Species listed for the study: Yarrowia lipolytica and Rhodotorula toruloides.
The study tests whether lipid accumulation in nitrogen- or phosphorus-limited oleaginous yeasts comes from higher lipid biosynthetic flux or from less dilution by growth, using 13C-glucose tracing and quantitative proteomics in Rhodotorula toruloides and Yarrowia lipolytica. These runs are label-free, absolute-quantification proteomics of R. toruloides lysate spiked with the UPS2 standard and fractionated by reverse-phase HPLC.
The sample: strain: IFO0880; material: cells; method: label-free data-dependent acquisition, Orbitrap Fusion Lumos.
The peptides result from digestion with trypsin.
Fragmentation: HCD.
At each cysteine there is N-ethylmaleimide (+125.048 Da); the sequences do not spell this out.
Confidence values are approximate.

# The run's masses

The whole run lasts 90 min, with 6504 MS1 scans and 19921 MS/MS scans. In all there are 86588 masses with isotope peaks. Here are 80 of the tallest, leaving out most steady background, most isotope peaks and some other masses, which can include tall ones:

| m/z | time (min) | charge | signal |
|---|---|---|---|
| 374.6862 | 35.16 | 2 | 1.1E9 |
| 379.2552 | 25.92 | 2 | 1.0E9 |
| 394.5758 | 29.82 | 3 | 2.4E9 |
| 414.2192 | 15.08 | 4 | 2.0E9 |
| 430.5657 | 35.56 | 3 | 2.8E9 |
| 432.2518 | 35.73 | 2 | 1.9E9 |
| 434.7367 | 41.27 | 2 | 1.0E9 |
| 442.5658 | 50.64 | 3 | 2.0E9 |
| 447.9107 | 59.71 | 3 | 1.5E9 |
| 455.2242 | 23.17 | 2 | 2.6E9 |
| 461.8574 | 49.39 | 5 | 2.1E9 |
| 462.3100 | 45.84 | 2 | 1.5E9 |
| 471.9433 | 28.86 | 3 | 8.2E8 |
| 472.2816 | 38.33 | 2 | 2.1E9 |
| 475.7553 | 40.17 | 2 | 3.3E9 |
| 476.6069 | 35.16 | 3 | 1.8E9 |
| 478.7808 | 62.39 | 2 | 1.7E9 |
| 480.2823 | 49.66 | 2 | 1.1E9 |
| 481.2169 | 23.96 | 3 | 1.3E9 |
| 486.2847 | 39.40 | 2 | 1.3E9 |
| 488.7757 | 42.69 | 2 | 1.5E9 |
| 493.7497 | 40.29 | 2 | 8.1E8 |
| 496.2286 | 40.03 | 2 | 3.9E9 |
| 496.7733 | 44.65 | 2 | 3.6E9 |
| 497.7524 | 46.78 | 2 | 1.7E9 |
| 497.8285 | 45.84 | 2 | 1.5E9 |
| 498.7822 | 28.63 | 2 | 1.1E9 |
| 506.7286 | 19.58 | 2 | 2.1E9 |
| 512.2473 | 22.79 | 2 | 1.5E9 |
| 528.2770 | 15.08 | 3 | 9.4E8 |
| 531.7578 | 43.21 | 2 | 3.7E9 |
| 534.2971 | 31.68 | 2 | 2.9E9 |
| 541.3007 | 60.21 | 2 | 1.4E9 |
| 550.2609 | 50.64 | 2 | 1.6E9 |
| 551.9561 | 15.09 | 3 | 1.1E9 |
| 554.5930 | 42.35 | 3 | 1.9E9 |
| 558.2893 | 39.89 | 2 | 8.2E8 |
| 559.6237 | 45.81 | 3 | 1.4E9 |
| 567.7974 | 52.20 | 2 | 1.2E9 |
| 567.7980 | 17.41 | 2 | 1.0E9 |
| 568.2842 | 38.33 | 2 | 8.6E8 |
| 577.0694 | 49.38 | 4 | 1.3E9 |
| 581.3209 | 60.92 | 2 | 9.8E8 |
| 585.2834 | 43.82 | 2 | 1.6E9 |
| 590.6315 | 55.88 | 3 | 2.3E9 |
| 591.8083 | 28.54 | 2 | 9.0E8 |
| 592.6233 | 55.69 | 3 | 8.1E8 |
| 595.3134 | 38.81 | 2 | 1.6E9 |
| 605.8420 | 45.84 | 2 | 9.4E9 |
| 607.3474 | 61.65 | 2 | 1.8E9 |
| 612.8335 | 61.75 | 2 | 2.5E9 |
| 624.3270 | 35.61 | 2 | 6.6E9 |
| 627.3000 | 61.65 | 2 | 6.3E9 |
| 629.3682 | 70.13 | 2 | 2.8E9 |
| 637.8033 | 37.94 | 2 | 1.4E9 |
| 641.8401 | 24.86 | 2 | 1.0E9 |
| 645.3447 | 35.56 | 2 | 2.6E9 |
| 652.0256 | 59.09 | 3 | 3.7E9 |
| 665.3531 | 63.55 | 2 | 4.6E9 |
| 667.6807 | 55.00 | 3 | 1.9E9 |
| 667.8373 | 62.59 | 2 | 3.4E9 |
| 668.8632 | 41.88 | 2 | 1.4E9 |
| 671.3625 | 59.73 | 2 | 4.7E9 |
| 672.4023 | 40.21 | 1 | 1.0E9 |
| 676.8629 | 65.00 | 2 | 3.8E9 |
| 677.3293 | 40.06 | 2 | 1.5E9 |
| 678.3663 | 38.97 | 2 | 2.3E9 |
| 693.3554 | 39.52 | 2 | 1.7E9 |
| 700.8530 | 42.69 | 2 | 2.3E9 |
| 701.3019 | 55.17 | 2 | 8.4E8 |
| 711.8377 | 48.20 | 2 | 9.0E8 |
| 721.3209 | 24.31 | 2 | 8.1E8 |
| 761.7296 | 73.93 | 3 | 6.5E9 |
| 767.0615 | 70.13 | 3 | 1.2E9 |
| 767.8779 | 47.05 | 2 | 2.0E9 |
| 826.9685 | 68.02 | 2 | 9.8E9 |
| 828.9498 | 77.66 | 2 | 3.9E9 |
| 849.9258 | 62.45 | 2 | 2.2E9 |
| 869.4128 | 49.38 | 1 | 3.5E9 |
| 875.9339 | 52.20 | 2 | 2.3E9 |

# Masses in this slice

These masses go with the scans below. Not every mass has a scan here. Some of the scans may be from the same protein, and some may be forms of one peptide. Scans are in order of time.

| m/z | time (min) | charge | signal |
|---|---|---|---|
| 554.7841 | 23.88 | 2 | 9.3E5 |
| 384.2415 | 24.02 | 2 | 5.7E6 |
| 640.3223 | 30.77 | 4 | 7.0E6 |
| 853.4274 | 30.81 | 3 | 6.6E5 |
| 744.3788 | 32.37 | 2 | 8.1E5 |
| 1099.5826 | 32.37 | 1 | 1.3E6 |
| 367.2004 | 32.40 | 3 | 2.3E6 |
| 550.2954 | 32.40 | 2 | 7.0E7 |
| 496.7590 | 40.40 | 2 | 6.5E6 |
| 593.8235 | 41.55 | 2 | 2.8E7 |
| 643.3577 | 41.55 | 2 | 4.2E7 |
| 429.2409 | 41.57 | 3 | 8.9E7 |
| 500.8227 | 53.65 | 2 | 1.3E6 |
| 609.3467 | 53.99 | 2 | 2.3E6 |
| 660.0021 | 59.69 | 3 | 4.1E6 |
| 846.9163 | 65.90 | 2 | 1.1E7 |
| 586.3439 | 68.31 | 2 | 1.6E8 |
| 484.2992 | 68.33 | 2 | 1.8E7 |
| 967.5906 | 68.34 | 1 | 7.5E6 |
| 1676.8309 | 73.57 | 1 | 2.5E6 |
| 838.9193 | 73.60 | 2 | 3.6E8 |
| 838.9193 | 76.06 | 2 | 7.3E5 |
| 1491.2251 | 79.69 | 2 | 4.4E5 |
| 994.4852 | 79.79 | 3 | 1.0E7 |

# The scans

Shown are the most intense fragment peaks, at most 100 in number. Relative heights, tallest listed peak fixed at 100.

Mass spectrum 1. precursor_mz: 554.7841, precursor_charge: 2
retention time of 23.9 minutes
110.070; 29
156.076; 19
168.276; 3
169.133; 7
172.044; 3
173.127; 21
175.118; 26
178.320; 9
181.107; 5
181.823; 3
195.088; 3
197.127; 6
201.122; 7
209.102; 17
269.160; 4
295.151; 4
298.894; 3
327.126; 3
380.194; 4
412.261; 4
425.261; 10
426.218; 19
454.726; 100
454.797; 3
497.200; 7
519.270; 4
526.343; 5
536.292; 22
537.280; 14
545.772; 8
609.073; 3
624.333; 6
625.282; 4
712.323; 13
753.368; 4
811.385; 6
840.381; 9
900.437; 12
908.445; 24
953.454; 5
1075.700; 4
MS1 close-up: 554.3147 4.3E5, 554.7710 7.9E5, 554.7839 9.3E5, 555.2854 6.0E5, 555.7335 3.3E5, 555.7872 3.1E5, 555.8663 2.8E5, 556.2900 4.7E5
Fragment annotation: 156.076 y1, 497.200 y4, 625.282 y5, 712.323 y6, 811.385 y7, 908.445 y8, 454.726 y8^2, 201.122 b2, 173.127 a2, 545.772 precursor-H2O^2, 169.133 int. PV-CO, 197.127 int. PV, 624.333 int. PVSKPD, 110.070 Imm-H
Proposed peptide: SLPVSKPDEH
Probability: 99%
Source protein: NAD(+) diphosphatase (FGENESH: predicted gene_2.462, A0A0K3C9V2)

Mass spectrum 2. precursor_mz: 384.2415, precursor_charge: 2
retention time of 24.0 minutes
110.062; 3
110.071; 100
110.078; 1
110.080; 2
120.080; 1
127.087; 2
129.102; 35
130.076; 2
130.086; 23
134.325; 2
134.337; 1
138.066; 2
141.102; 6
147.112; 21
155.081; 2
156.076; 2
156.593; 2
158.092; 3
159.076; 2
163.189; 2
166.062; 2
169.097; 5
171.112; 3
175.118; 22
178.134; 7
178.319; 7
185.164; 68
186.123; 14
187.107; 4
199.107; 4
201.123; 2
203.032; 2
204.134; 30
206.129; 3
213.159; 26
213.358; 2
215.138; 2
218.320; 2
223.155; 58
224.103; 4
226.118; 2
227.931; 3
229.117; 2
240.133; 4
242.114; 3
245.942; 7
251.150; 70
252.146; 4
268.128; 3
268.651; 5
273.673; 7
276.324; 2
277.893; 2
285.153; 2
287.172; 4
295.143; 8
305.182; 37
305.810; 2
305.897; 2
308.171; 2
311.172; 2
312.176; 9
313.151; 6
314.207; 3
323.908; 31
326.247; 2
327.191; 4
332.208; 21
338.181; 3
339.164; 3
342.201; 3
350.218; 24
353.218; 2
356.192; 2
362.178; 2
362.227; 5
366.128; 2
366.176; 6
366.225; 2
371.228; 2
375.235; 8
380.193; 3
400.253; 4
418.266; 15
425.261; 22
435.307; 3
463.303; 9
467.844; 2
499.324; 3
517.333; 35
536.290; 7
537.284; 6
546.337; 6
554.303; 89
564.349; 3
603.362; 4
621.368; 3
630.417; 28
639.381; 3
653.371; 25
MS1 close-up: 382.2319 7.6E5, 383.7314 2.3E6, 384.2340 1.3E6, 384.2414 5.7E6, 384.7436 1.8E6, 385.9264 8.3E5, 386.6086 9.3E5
Fragment annotation: 147.112 y1, 204.134 y2, 305.182 y3, 418.266 y4, 517.333 y5, 630.417 y6, 251.150 b2, 350.218 b3, 463.303 b4, 564.349 b5, 621.368 b6, 129.102 y1-H2O, 130.086 y1-NH3, 186.123 y2-H2O, 187.107 y2-NH3, 287.172 y3-H2O, 400.253 y4-H2O, 201.123 y4-NH3^2, 499.324 y5-H2O, 332.208 b3-H2O, 546.337 b5-H2O, 273.673 b5-H2O^2, 603.362 b6-H2O, 223.155 a2, 435.307 a4, 375.235 precursor-H2O^2, 159.076 int. TG, 185.164 int. LV-CO, 213.159 int. LV, 215.138 int. LT, 314.207 int. VLT, 371.228 int. VLTG, 110.071 Imm-H
Proposed peptide: HLVLTGK
Probability: 99%
Source protein: RNA-binding S4 domain-containing protein (AAT19DRAFT_10250, A0A2T0A064)

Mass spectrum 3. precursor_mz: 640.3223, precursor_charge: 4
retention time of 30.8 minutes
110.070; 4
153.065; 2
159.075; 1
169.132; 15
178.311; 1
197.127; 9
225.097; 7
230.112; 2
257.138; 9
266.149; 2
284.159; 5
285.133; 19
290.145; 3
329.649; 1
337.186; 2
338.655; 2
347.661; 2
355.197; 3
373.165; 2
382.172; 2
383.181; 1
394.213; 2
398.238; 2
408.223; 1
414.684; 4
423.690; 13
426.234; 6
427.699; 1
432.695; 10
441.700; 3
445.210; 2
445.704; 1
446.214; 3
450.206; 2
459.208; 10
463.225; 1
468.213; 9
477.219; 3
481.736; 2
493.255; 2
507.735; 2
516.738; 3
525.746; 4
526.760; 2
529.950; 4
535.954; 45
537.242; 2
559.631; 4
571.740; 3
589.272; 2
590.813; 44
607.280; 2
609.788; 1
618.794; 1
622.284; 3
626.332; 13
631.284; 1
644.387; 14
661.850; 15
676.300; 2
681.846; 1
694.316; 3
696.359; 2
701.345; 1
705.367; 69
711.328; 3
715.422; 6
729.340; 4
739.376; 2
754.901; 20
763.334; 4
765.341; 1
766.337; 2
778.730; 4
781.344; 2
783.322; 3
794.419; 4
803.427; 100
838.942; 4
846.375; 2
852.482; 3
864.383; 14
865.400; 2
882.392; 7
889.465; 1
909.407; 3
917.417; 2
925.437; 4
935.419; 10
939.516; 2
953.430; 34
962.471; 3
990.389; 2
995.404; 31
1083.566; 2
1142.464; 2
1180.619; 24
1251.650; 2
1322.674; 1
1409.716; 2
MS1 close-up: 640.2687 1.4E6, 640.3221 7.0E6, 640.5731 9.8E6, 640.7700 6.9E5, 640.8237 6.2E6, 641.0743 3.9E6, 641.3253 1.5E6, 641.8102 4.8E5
Fragment annotation: 644.387 y5, 715.422 y6, 852.482 y7, 939.516 y8, 1083.566 y10, 1180.619 y11, 590.813 y11^2, 394.213 y11^3, 1251.650 y12, 626.332 y12^2, 661.850 y13^2, 1409.716 y14, 705.367 y14^2, 754.901 y15^2, 803.427 y16^2, 535.954 y16^3, 838.942 y17^2, 559.631 y17^3, 889.465 y18^2, 778.730 y24^3, 225.097 b2, 607.280 b6, 694.316 b7, 347.661 b7^2, 781.344 b8, 882.392 b9, 441.700 b9^2, 953.430 b10, 477.219 b10^2, 525.746 b11^2, 618.794 b13^2, 696.359 y14-H2O^2, 794.419 y16-H2O^2, 589.272 b6-H2O, 676.300 b7-H2O, 338.655 b7-H2O^2, 763.334 b8-H2O, 382.172 b8-H2O^2, 864.383 b9-H2O, 432.695 b9-H2O^2, 935.419 b10-H2O, 468.213 b10-H2O^2, 516.738 b11-H2O^2, 609.788 b13-H2O^2, 925.437 a10, 159.075 int. SA, 169.132 int. PV-CO, 197.127 int. PV, 230.112 int. SAA, 266.149 int. PVS-H2O, 284.159 int. PVS, 355.197 int. APVS, 426.234 int. PVSAA, 537.242 int. PGSSHA, 110.070 Imm-H
Proposed peptide: SHPPSTSSTAPVSAAPGSSHAPFRPK
Probability: 99%
Source protein: CLASP N-terminal domain-containing protein (FGENESH: predicted gene_1.386, A0A0K3C7R7)
Another precursor seems to contribute: HFPDYQSDDR, charge 2, m/z 640.27; its peaks: 285.133 b2, 290.145 y2, 783.322 y6, 990.389 b8, 995.404 y8, 1142.464 y9

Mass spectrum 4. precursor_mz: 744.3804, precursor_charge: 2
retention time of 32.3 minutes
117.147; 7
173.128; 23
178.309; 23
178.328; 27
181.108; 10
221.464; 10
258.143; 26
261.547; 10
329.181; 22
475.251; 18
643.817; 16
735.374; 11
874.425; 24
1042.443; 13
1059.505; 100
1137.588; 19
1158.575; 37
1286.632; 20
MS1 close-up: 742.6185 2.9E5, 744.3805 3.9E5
Fragment annotation: 475.251 y5, 874.425 y9, 1059.505 y11, 1158.575 y12, 1286.632 y14, 643.817 y14^2, 258.143 b3, 329.181 b4, 173.128 a2
Proposed peptide: SIGAVGQNGEVGAAEK selected as M+1
Probability: 90%
Source protein: Uncharacterized protein (FGENESH: predicted gene_11.320, A0A0K3CLZ3)

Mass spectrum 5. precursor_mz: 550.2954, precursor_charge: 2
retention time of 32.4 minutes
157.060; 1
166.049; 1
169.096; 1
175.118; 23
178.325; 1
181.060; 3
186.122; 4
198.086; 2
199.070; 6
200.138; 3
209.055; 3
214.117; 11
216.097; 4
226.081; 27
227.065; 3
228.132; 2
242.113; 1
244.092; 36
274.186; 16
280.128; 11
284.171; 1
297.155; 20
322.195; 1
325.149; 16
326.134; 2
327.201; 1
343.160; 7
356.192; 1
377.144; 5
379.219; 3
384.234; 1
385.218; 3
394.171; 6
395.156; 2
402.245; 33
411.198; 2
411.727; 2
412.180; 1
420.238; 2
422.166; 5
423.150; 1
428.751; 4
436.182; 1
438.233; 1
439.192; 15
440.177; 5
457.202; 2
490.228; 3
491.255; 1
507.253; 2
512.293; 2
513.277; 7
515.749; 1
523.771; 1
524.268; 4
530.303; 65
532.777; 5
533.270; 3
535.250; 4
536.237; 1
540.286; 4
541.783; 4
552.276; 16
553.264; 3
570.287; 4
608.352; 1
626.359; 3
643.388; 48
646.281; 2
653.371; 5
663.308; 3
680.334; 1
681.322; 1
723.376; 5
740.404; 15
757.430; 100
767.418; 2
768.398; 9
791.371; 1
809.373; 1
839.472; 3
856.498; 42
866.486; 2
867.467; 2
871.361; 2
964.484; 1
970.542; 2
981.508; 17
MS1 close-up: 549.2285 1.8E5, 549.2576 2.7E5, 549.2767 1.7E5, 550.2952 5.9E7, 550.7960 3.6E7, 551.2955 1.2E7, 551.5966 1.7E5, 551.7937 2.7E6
Fragment annotation: 175.118 y1, 274.186 y2, 402.245 y3, 530.303 y4, 643.388 y5, 322.195 y5^2, 757.430 y6, 379.219 y6^2, 856.498 y7, 428.751 y7^2, 970.542 y8, 244.092 b2, 343.160 b3, 457.202 b4, 570.287 b5, 384.234 y3-H2O, 385.218 y3-NH3, 512.293 y4-H2O, 513.277 y4-NH3, 626.359 y5-NH3, 740.404 y6-NH3, 839.472 y7-NH3, 420.238 y7-NH3^2, 226.081 b2-H2O, 227.065 b2-NH3, 325.149 b3-H2O, 326.134 b3-NH3, 439.192 b4-H2O, 440.177 b4-NH3, 552.276 b5-H2O, 553.264 b5-NH3, 680.334 b6-H2O, 681.322 b6-NH3, 809.373 b7-NH3, 216.097 a2, 541.783 precursor-NH3^2, 186.122 int. NV-CO, 200.138 int. NL-CO, 214.117 int. NV, 228.132 int. NL, 327.201 int. VNL, 356.192 int. NLQ
Proposed peptide: ENVNLQQVR
Probability: 99%
Source protein: Cytoplasm protein (Rt10032_c15g5565, A0A511KMF0)

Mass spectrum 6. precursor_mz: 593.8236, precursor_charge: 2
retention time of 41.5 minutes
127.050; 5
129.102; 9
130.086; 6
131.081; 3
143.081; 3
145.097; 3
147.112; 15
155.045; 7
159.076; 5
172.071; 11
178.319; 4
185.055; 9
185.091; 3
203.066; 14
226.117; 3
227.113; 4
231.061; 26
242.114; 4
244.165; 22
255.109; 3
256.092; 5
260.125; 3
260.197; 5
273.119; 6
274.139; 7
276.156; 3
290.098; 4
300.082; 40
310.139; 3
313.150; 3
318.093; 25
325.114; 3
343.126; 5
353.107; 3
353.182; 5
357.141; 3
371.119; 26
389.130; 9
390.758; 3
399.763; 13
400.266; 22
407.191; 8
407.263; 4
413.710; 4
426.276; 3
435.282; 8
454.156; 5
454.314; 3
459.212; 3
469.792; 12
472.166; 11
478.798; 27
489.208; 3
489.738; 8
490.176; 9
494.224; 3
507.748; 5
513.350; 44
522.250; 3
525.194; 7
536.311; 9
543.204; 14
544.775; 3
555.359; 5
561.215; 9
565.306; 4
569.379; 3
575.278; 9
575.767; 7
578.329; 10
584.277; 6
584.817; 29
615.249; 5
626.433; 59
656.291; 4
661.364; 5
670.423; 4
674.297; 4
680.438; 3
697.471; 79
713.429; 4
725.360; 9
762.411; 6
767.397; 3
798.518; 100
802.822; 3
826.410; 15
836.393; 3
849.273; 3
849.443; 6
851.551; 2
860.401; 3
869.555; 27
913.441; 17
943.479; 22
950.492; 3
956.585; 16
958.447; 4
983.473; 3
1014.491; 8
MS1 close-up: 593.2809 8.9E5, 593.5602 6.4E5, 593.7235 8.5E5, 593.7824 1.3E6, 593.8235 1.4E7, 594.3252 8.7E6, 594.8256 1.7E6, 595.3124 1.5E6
Fragment annotation: 147.112 y1, 244.165 y2, 400.266 y3, 513.350 y4, 626.433 y5, 697.471 y6, 798.518 y7, 399.763 y7^2, 869.555 y8, 435.282 y8^2, 956.585 y9, 478.798 y9^2, 536.311 y10^2, 231.061 b2, 318.093 b3, 389.130 b4, 490.176 b5, 561.215 b6, 674.297 b7, 943.479 b9, 129.102 y1-H2O, 130.086 y1-NH3, 680.438 y6-NH3, 390.758 y7-H2O^2, 851.551 y8-H2O, 426.276 y8-H2O^2, 469.792 y9-H2O^2, 300.082 b3-H2O, 371.119 b4-H2O, 472.166 b5-H2O, 543.204 b6-H2O, 656.291 b7-H2O, 203.066 a2, 290.098 a3, 584.817 precursor-H2O^2, 131.081 int. SA-CO, 159.076 int. SA, 242.114 int. SAT-H2O, 260.125 int. SAT, 454.314 int. AILR
Proposed peptide: DDSATAILRPK
Probability: 99%
Source protein: RHTO0S01e14246g1_1 (RHTO0S_01e14246g, A0A061AEV6)

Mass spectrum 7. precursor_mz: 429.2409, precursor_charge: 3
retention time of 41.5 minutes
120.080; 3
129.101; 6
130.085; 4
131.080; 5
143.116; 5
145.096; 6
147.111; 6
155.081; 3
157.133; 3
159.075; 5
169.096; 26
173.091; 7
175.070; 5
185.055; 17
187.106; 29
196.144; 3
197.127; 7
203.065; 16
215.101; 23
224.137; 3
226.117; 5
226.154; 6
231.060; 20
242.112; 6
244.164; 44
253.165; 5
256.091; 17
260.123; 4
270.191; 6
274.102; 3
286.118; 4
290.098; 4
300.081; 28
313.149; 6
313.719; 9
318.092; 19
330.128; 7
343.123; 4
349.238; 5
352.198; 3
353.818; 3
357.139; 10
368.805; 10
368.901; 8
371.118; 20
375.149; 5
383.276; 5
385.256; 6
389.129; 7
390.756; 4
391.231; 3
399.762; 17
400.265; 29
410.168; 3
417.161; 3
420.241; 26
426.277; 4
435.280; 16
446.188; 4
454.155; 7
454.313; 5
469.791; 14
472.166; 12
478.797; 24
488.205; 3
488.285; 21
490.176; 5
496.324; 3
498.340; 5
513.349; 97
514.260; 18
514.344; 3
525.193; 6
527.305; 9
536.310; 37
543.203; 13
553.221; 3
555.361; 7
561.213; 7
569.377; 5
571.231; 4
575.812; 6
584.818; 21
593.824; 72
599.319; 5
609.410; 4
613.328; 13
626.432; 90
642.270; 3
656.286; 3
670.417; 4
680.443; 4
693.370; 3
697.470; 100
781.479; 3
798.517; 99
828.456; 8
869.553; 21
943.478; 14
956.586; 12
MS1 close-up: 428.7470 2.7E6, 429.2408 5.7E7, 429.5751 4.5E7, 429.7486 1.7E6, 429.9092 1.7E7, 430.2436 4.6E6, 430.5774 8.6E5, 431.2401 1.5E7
Compared with scan 6, the neutral mass is about 99.07 Da heavier. The two peak together, so the shorter may have broken off the longer in the ion source. Shared peaks include that scan's y6, y7, y7^2, y8, y8^2, y9, y9^2 and y10^2. Moved by the same mass: that scan's b2 to 330.128 (b3 here), b3 to 417.161 (b4 here).
Fragment annotation: 147.111 y1, 244.164 y2, 400.265 y3, 513.349 y4, 626.432 y5, 313.719 y5^2, 697.470 y6, 349.238 y6^2, 798.517 y7, 399.762 y7^2, 869.553 y8, 435.280 y8^2, 956.586 y9, 478.797 y9^2, 536.310 y10^2, 593.824 y11^2, 215.101 b2, 330.128 b3, 417.161 b4, 129.101 y1-H2O, 130.085 y1-NH3, 226.154 y2-H2O, 496.324 y4-NH3, 609.410 y5-NH3, 680.443 y6-NH3, 390.756 y7-H2O^2, 426.277 y8-H2O^2, 469.791 y9-H2O^2, 527.305 y10-H2O^2, 584.818 y11-H2O^2, 571.231 b6-H2O, 642.270 b7-H2O, 187.106 a2, 131.080 int. SA-CO, 145.096 int. AT-CO, 155.081 int. AT-H2O, 159.075 int. SA, 173.091 int. AT, 175.070 int. DS-CO, 185.055 int. DS-H2O, 203.065 int. DS, 231.060 int. DD, 242.112 int. SAT-H2O, 256.091 int. DSA-H2O, 260.123 int. SAT, 270.191 int. LR, 274.102 int. DSA, 300.081 int. DDS-H2O, 318.092 int. DDS, 375.149 int. DSAT, 383.276 int. ILR, 389.129 int. DDSA, 454.313 int. AILR
Proposed peptide: VDDSATAILRPK
Probability: 99%
Source protein: RHTO0S01e14246g1_1 (RHTO0S_01e14246g, A0A061AEV6)

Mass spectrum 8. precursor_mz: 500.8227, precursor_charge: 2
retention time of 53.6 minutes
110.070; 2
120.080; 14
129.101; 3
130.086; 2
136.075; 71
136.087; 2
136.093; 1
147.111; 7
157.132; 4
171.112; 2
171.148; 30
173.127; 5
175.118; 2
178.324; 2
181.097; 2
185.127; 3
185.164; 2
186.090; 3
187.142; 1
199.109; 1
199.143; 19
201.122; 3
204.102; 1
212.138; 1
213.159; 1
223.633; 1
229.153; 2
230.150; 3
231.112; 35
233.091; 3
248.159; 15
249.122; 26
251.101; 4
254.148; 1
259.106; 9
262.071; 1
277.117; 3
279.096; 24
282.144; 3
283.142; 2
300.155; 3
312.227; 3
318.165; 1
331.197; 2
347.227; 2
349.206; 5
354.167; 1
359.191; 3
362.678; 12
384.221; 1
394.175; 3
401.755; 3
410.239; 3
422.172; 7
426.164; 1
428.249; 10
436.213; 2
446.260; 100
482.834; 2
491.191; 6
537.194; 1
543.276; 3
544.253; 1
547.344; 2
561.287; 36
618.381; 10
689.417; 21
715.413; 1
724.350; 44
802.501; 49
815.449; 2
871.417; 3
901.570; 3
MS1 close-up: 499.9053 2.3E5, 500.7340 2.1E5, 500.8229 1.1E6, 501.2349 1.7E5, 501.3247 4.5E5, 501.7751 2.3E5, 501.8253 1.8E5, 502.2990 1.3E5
Fragment annotation: 147.111 y1, 248.159 y2, 347.227 y3, 547.344 y5, 618.381 y6, 689.417 y7, 802.501 y8, 401.755 y8^2, 901.570 y9, 199.143 b2, 312.227 b3, 129.101 y1-H2O, 130.086 y1-NH3, 230.150 y2-H2O, 171.148 a2
Proposed peptide: VVLAASIVTK
Probability: 99%
Source protein: Cytoplasm protein (Rt10032_c15g5565, A0A511KMF0)

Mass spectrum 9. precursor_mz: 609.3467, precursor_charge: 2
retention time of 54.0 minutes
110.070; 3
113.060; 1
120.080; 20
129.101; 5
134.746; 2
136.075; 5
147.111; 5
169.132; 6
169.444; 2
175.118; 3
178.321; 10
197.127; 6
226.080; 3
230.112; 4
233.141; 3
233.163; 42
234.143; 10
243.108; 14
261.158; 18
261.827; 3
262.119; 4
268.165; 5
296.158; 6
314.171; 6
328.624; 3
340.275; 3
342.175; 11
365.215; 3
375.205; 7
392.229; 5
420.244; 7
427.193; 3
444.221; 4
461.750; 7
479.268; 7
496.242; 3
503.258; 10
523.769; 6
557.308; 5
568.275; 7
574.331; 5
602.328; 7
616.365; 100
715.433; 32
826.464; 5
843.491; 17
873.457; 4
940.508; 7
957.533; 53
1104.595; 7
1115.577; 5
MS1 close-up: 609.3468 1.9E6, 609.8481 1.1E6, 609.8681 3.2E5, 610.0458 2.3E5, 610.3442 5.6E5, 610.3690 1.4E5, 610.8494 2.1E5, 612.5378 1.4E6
Fragment annotation: 147.111 y1, 234.143 y2, 420.244 y4, 616.365 y6, 715.433 y7, 843.491 y8, 957.533 y9, 479.268 y9^2, 1104.595 y10, 261.158 b2, 375.205 b3, 503.258 b4, 602.328 b5, 129.101 y1-H2O, 826.464 y8-NH3, 940.508 y9-NH3, 233.163 a2, 574.331 a5, 169.132 int. VP-CO, 197.127 int. VP, 243.108 int. NQ, 262.119 int. FN, 342.175 int. NQV, 120.080 Imm-F
Proposed peptide: LFNQVPVSVSK
Probability: 99%
Source protein: NAD(+) diphosphatase (FGENESH: predicted gene_2.462, A0A0K3C9V2)

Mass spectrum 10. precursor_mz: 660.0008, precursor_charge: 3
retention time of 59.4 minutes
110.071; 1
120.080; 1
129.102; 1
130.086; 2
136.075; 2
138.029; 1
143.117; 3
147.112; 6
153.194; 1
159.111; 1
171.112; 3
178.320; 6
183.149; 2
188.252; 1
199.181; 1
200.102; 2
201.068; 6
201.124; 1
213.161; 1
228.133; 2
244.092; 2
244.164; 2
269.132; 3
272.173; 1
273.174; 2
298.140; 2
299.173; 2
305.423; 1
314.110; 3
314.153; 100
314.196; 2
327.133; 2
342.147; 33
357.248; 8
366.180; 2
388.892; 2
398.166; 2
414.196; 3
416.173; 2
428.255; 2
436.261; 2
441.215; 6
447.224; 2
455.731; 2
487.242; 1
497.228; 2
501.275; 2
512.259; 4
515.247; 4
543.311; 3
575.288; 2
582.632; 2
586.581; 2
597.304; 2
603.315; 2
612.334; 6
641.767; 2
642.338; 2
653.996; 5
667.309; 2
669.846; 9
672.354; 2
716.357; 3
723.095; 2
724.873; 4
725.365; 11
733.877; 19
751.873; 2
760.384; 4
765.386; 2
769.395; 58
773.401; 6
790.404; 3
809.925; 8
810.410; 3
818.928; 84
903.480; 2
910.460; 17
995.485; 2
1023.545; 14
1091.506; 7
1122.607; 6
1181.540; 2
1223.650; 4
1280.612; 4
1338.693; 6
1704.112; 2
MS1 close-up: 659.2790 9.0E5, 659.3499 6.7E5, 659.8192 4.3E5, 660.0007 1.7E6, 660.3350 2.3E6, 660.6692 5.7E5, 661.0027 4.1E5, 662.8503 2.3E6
Fragment annotation: 147.112 y1, 357.248 y3, 543.311 y5, 672.354 y6, 773.401 y7, 910.460 y8, 455.731 y8^2, 1023.545 y9, 1122.607 y10, 1223.650 y11, 612.334 y11^2, 1338.693 y12, 669.846 y12^2, 733.877 y13^2, 769.395 y14^2, 818.928 y15^2, 342.147 b2, 441.215 b3, 129.102 y1-H2O, 130.086 y1-NH3, 447.224 y8-NH3^2, 724.873 y13-H2O^2, 725.365 y13-NH3^2, 760.384 y14-H2O^2, 809.925 y15-H2O^2, 810.410 y15-NH3^2, 201.068 a1, 314.153 a2, 653.996 precursor-H2O^3, 143.117 int. VA-CO, 171.112 int. VA, 200.102 int. AQ, 201.124 int. TV, 213.161 int. IV, 244.092 int. QD, 299.173 int. VAQ, 414.196 int. VAQD, 110.071 Imm-H
Proposed peptide: CIVAQDTVIHTEGEPIK
Probability: 99%
Source protein: RHTO0S01e14246g1_1 (RHTO0S_01e14246g, A0A061AEV6)

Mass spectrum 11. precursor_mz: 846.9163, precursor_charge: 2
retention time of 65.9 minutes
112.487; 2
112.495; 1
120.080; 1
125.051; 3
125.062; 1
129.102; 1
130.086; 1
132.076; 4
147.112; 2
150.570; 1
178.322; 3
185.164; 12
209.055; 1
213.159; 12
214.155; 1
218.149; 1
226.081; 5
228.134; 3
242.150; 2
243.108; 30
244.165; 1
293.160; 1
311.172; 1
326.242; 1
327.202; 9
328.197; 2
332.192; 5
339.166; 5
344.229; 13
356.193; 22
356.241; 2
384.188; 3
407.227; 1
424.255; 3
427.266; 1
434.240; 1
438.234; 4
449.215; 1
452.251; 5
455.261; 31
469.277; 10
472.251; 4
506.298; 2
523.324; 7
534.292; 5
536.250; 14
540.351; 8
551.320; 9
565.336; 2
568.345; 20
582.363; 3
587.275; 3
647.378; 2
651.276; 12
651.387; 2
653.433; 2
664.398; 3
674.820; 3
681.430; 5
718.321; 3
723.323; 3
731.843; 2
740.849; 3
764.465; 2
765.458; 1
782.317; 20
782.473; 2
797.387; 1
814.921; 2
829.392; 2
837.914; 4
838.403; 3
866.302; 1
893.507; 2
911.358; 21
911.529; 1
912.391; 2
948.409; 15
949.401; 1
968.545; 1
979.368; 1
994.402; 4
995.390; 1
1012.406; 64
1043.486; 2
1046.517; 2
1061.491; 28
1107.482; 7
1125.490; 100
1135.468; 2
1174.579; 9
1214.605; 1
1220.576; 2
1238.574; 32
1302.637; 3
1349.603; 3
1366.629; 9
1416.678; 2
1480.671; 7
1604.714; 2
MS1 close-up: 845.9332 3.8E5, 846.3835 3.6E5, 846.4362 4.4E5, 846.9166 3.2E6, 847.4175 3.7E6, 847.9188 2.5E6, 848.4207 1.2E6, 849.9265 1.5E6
Fragment annotation: 147.112 y1, 218.149 y2, 332.192 y3, 536.250 y5, 651.276 y6, 782.317 y7, 911.358 y8, 1012.406 y9, 1125.490 y10, 1238.574 y11, 1366.629 y12, 1480.671 y13, 740.849 y13^2, 797.387 y14^2, 213.159 b2, 327.202 b3, 455.261 b4, 568.345 b5, 681.430 b6, 782.473 b7, 911.529 b8, 1214.605 b11, 129.102 y1-H2O, 130.086 y1-NH3, 472.251 y5-CH4SO, 587.275 y6-CH4SO, 718.321 y7-CH4SO, 948.409 y9-CH4SO, 994.402 y9-H2O, 995.390 y9-NH3, 1061.491 y10-CH4SO, 1107.482 y10-H2O, 1174.579 y11-CH4SO, 1220.576 y11-H2O, 1302.637 y12-CH4SO, 1349.603 y12-NH3, 674.820 y12-H2O^2, 1416.678 y13-CH4SO, 731.843 y13-H2O^2, 438.234 b4-NH3, 551.320 b5-NH3, 664.398 b6-NH3, 764.465 b7-H2O, 765.458 b7-NH3, 893.507 b8-H2O, 185.164 a2, 427.266 a4, 540.351 a5, 653.433 a6, 814.921 precursor-CH4SO^2, 837.914 precursor-H2O^2, 838.403 precursor-NH3^2, 214.155 int. QI-CO, 228.134 int. LN, 242.150 int. QI, 243.108 int. NQ, 356.193 int. LNQ, 469.277 int. LNQI
Proposed peptide: VLNQILTEMDGM(+15.99)NAK
Probability: 99%
Source protein: RHTO0S01e14246g1_1 (RHTO0S_01e14246g, A0A061AEV6)

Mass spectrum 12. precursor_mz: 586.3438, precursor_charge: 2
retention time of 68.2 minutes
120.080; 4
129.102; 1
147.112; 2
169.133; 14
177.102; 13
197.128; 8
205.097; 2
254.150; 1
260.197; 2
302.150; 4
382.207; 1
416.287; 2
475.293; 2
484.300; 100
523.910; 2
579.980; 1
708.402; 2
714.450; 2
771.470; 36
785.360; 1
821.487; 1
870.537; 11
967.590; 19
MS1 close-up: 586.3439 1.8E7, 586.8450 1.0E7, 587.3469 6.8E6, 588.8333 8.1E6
Fragment annotation: 147.112 y1, 260.197 y2, 416.287 y4, 714.450 y7, 771.470 y8, 870.537 y9, 967.590 y10, 484.300 y10^2, 205.097 b2, 302.150 b3, 129.102 y1-H2O, 177.102 a2, 169.133 int. PV-CO, 197.128 int. PV, 254.150 int. PVG, 382.207 int. PVGQ, 120.080 Imm-F
Proposed peptide: GFPVGQGLGVLK
Probability: 99%
Source protein: Cytoplasm protein (Rt10032_c15g5565, A0A511KMF0)

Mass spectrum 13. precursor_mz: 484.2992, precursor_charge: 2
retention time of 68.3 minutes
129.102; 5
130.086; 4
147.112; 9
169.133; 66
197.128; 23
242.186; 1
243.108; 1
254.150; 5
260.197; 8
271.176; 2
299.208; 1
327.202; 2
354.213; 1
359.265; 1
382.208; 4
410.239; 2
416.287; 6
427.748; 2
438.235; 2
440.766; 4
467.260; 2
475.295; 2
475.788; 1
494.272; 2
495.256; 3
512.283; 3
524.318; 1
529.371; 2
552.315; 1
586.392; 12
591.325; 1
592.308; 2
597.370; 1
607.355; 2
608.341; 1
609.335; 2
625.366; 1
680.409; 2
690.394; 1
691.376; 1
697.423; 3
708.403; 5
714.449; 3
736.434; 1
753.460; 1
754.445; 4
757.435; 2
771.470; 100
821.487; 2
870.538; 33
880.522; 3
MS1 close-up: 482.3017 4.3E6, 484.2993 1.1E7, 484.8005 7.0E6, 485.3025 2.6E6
Relative to scan 12, the neutral mass is about 204.09 Da lighter. The two peak together, so the shorter may have broken off the longer in the ion source. The peaks in common include that scan's y1, y2, y4, y7, y8 and y9.
Fragment annotation: 147.112 y1, 260.197 y2, 359.265 y3, 416.287 y4, 529.371 y5, 586.392 y6, 714.449 y7, 771.470 y8, 870.538 y9, 197.128 b2, 254.150 b3, 382.208 b4, 552.315 b6, 609.335 b7, 708.403 b8, 821.487 b9, 129.102 y1-H2O, 130.086 y1-NH3, 242.186 y2-H2O, 697.423 y7-NH3, 754.445 y8-NH3, 591.325 b7-H2O, 592.308 b7-NH3, 690.394 b8-H2O, 691.376 b8-NH3, 169.133 a2, 354.213 a4, 524.318 a6, 680.409 a8, 475.295 precursor-H2O^2, 475.788 precursor-NH3^2, 243.108 int. GQG, 327.202 int. GLGV
Proposed peptide: PVGQGLGVLK
Probability: 99%
Source protein: Cytoplasm protein (Rt10032_c15g5565, A0A511KMF0)

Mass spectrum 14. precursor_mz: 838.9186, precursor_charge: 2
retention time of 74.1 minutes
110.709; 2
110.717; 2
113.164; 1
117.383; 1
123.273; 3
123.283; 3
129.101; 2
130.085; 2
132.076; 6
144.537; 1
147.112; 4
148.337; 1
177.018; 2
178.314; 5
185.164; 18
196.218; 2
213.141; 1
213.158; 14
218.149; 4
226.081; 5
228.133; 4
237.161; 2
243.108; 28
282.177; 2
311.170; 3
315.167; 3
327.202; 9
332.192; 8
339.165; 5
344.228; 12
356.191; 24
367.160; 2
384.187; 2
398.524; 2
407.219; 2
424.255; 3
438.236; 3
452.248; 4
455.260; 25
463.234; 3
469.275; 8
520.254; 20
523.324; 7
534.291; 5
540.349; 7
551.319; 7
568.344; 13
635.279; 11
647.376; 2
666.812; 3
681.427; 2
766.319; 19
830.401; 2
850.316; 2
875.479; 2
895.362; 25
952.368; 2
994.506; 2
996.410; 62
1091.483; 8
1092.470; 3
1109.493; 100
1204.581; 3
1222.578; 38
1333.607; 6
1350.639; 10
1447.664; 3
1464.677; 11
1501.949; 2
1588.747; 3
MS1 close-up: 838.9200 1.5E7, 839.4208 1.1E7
Against scan 11, this peptide measures about 16.00 Da lighter. Recurring here: that scan's b2, b3, b4, b5, b6, y1, y2 and y3. Shifted by that mass: scan 11's y5 to 520.254, y6 to 635.279, y7 to 766.319, y8 to 895.362, y9 to 996.410.
Fragment annotation: 147.112 y1, 218.149 y2, 332.192 y3, 463.234 y4, 520.254 y5, 635.279 y6, 766.319 y7, 895.362 y8, 996.410 y9, 1109.493 y10, 1222.578 y11, 1350.639 y12, 1464.677 y13, 213.158 b2, 327.202 b3, 455.260 b4, 568.344 b5, 681.427 b6, 129.101 y1-H2O, 130.085 y1-NH3, 315.167 y3-NH3, 1091.483 y10-H2O, 1092.470 y10-NH3, 1333.607 y12-NH3, 666.812 y12-H2O^2, 1447.664 y13-NH3, 438.236 b4-NH3, 551.319 b5-NH3, 185.164 a2, 540.349 a5, 830.401 precursor-NH3^2, 228.133 int. LN, 243.108 int. NQ, 356.191 int. LNQ, 469.275 int. LNQI
Proposed peptide: VLNQILTEMDGMNAK
Probability: 99%
Source protein: RHTO0S01e14246g1_1 (RHTO0S_01e14246g, A0A061AEV6)

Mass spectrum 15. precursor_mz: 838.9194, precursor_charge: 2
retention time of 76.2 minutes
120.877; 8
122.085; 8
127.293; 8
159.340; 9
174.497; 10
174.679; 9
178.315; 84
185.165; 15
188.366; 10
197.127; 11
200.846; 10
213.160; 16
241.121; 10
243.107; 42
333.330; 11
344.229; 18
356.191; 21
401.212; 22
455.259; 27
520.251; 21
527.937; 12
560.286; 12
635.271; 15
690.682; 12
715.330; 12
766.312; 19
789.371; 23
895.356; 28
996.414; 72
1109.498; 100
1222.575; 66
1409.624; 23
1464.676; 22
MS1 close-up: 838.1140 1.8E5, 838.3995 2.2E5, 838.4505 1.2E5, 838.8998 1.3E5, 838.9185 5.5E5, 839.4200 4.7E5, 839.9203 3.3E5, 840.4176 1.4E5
Same precursor as scan 14, but 2 min later. Shared peaks include scan 14's y5, y6, y7, y8, y9, y10, y11 and y13.
Fragment annotation: 520.251 y5, 635.271 y6, 766.312 y7, 895.356 y8, 996.414 y9, 1109.498 y10, 1222.575 y11, 1464.676 y13, 213.160 b2, 455.259 b4, 185.165 a2, 243.107 int. NQ, 356.191 int. LNQ
Proposed peptide: VLNQILTEMDGMNAK
Probability: 99%
Source protein: RHTO0S01e14246g1_1 (RHTO0S_01e14246g, A0A061AEV6)

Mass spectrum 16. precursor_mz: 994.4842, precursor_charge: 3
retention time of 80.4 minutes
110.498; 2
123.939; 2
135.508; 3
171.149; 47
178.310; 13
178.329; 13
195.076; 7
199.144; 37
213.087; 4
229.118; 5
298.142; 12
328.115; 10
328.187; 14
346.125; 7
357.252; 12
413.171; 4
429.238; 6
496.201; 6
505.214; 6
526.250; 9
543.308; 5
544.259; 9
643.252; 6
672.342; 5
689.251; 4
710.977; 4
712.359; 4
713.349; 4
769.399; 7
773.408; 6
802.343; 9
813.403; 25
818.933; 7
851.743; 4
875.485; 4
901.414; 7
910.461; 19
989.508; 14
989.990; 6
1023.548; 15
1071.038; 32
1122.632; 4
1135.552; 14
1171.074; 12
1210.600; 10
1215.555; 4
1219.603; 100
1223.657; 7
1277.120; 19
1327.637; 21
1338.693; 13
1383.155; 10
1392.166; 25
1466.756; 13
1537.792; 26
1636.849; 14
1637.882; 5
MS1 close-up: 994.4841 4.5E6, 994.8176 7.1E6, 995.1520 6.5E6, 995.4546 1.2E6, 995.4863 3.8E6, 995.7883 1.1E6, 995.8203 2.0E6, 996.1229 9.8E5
Compared with scan 10, the neutral mass is about 1003.45 Da heavier. Shared peaks include scan 10's y7, y8, y9, y10, y11, y12, y14^2 and y15^2.
Fragment annotation: 357.252 y3, 543.308 y5, 773.408 y7, 910.461 y8, 1023.548 y9, 1122.632 y10, 1223.657 y11, 1338.693 y12, 1466.756 y13, 1537.792 y14, 769.399 y14^2, 1636.849 y15, 818.933 y15^2, 875.485 y16^2, 989.508 y17^2, 1071.038 y18^2, 1135.552 y19^2, 1171.074 y20^2, 1219.603 y21^2, 1277.120 y22^2, 1327.637 y23^2, 1392.166 y24^2, 199.144 b2, 328.187 b3, 429.238 b4, 544.259 b5, 712.359 b7, 1210.600 y21-H2O^2, 1383.155 y24-H2O^2, 526.250 b5-H2O, 171.149 a2, 213.087 int. DP, 229.118 int. VE, 298.142 int. PAE, 328.115 int. ETD-H2O, 346.125 int. ETD, 413.171 int. DPAE, 505.214 int. YCI, 802.343 int. PAEYCI
Proposed peptide: VVETDPAEYCIVAQDTVIHTEGEPIK
Probability: 99%
Source protein: RHTO0S01e14246g1_1 (RHTO0S_01e14246g, A0A061AEV6)

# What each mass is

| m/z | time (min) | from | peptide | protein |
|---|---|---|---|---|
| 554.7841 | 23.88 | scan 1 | SLPVSKPDEH | NAD(+) diphosphatase (A0A0K3C9V2) |
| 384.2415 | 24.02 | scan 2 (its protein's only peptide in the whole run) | HLVLTGK | RNA-binding S4 domain-containing protein (A0A2T0A064) (rests on one peptide) |
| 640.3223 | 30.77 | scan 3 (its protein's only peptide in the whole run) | SHPPSTSSTAPVSAAPGSSHAPFRPK | CLASP N-terminal domain-containing protein (A0A0K3C7R7) (rests on one peptide) |
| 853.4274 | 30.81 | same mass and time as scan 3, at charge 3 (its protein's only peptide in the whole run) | SHPPSTSSTAPVSAAPGSSHAPFRPK | CLASP N-terminal domain-containing protein (A0A0K3C7R7) (rests on one peptide) |
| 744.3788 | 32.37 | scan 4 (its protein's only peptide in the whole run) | SIGAVGQNGEVGAAEK selected as M+1 | Uncharacterized protein (A0A0K3CLZ3) (rests on one peptide) |
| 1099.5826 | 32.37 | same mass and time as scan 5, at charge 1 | ENVNLQQVR | Cytoplasm protein (A0A511KMF0) |
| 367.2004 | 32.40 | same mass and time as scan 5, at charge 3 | ENVNLQQVR | Cytoplasm protein (A0A511KMF0) |
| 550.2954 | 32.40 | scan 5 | ENVNLQQVR | Cytoplasm protein (A0A511KMF0) |
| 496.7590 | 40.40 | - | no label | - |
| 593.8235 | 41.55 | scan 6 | DDSATAILRPK | RHTO0S01e14246g1_1 (A0A061AEV6) |
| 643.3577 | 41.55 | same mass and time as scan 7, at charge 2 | VDDSATAILRPK | RHTO0S01e14246g1_1 (A0A061AEV6) |
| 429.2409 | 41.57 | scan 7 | VDDSATAILRPK | RHTO0S01e14246g1_1 (A0A061AEV6) |
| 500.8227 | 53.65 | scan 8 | VVLAASIVTK | Cytoplasm protein (A0A511KMF0) |
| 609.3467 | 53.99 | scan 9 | LFNQVPVSVSK | NAD(+) diphosphatase (A0A0K3C9V2) |
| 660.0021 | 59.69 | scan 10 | CIVAQDTVIHTEGEPIK | RHTO0S01e14246g1_1 (A0A061AEV6) |
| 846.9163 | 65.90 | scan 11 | VLNQILTEMDGM(+15.99)NAK | RHTO0S01e14246g1_1 (A0A061AEV6) |
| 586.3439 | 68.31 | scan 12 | GFPVGQGLGVLK | Cytoplasm protein (A0A511KMF0) |
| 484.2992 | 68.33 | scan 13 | PVGQGLGVLK | Cytoplasm protein (A0A511KMF0) |
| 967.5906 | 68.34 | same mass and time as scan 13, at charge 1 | PVGQGLGVLK | Cytoplasm protein (A0A511KMF0) |
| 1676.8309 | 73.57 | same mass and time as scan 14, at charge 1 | VLNQILTEMDGMNAK | RHTO0S01e14246g1_1 (A0A061AEV6) |
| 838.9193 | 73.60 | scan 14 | VLNQILTEMDGMNAK | RHTO0S01e14246g1_1 (A0A061AEV6) |
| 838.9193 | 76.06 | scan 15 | VLNQILTEMDGMNAK | RHTO0S01e14246g1_1 (A0A061AEV6) |
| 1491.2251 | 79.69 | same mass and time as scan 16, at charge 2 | VVETDPAEYCIVAQDTVIHTEGEPIK | RHTO0S01e14246g1_1 (A0A061AEV6) |
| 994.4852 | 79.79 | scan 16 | VVETDPAEYCIVAQDTVIHTEGEPIK | RHTO0S01e14246g1_1 (A0A061AEV6) |

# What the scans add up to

- Scans 1 and 9: 2 peptides of NAD(+) diphosphatase (FGENESH: predicted gene_2.462, A0A0K3C9V2). These scans cover residues 136-145 and 439-449 of its 450 residues.
- Scans 5, 8, 12 and 13: 4 peptides of Cytoplasm protein (Rt10032_c15g5565, A0A511KMF0). These scans cover residues 1373-1382, 1499-1507 and 1763-1774 of its 1927 residues.
- Scans 6, 7, 10, 11, 14, 15 and 16: 5 peptides of RHTO0S01e14246g1_1 (RHTO0S_01e14246g, A0A061AEV6). These scans cover residues 11-22, 167-192 and 603-617 of its 823 residues.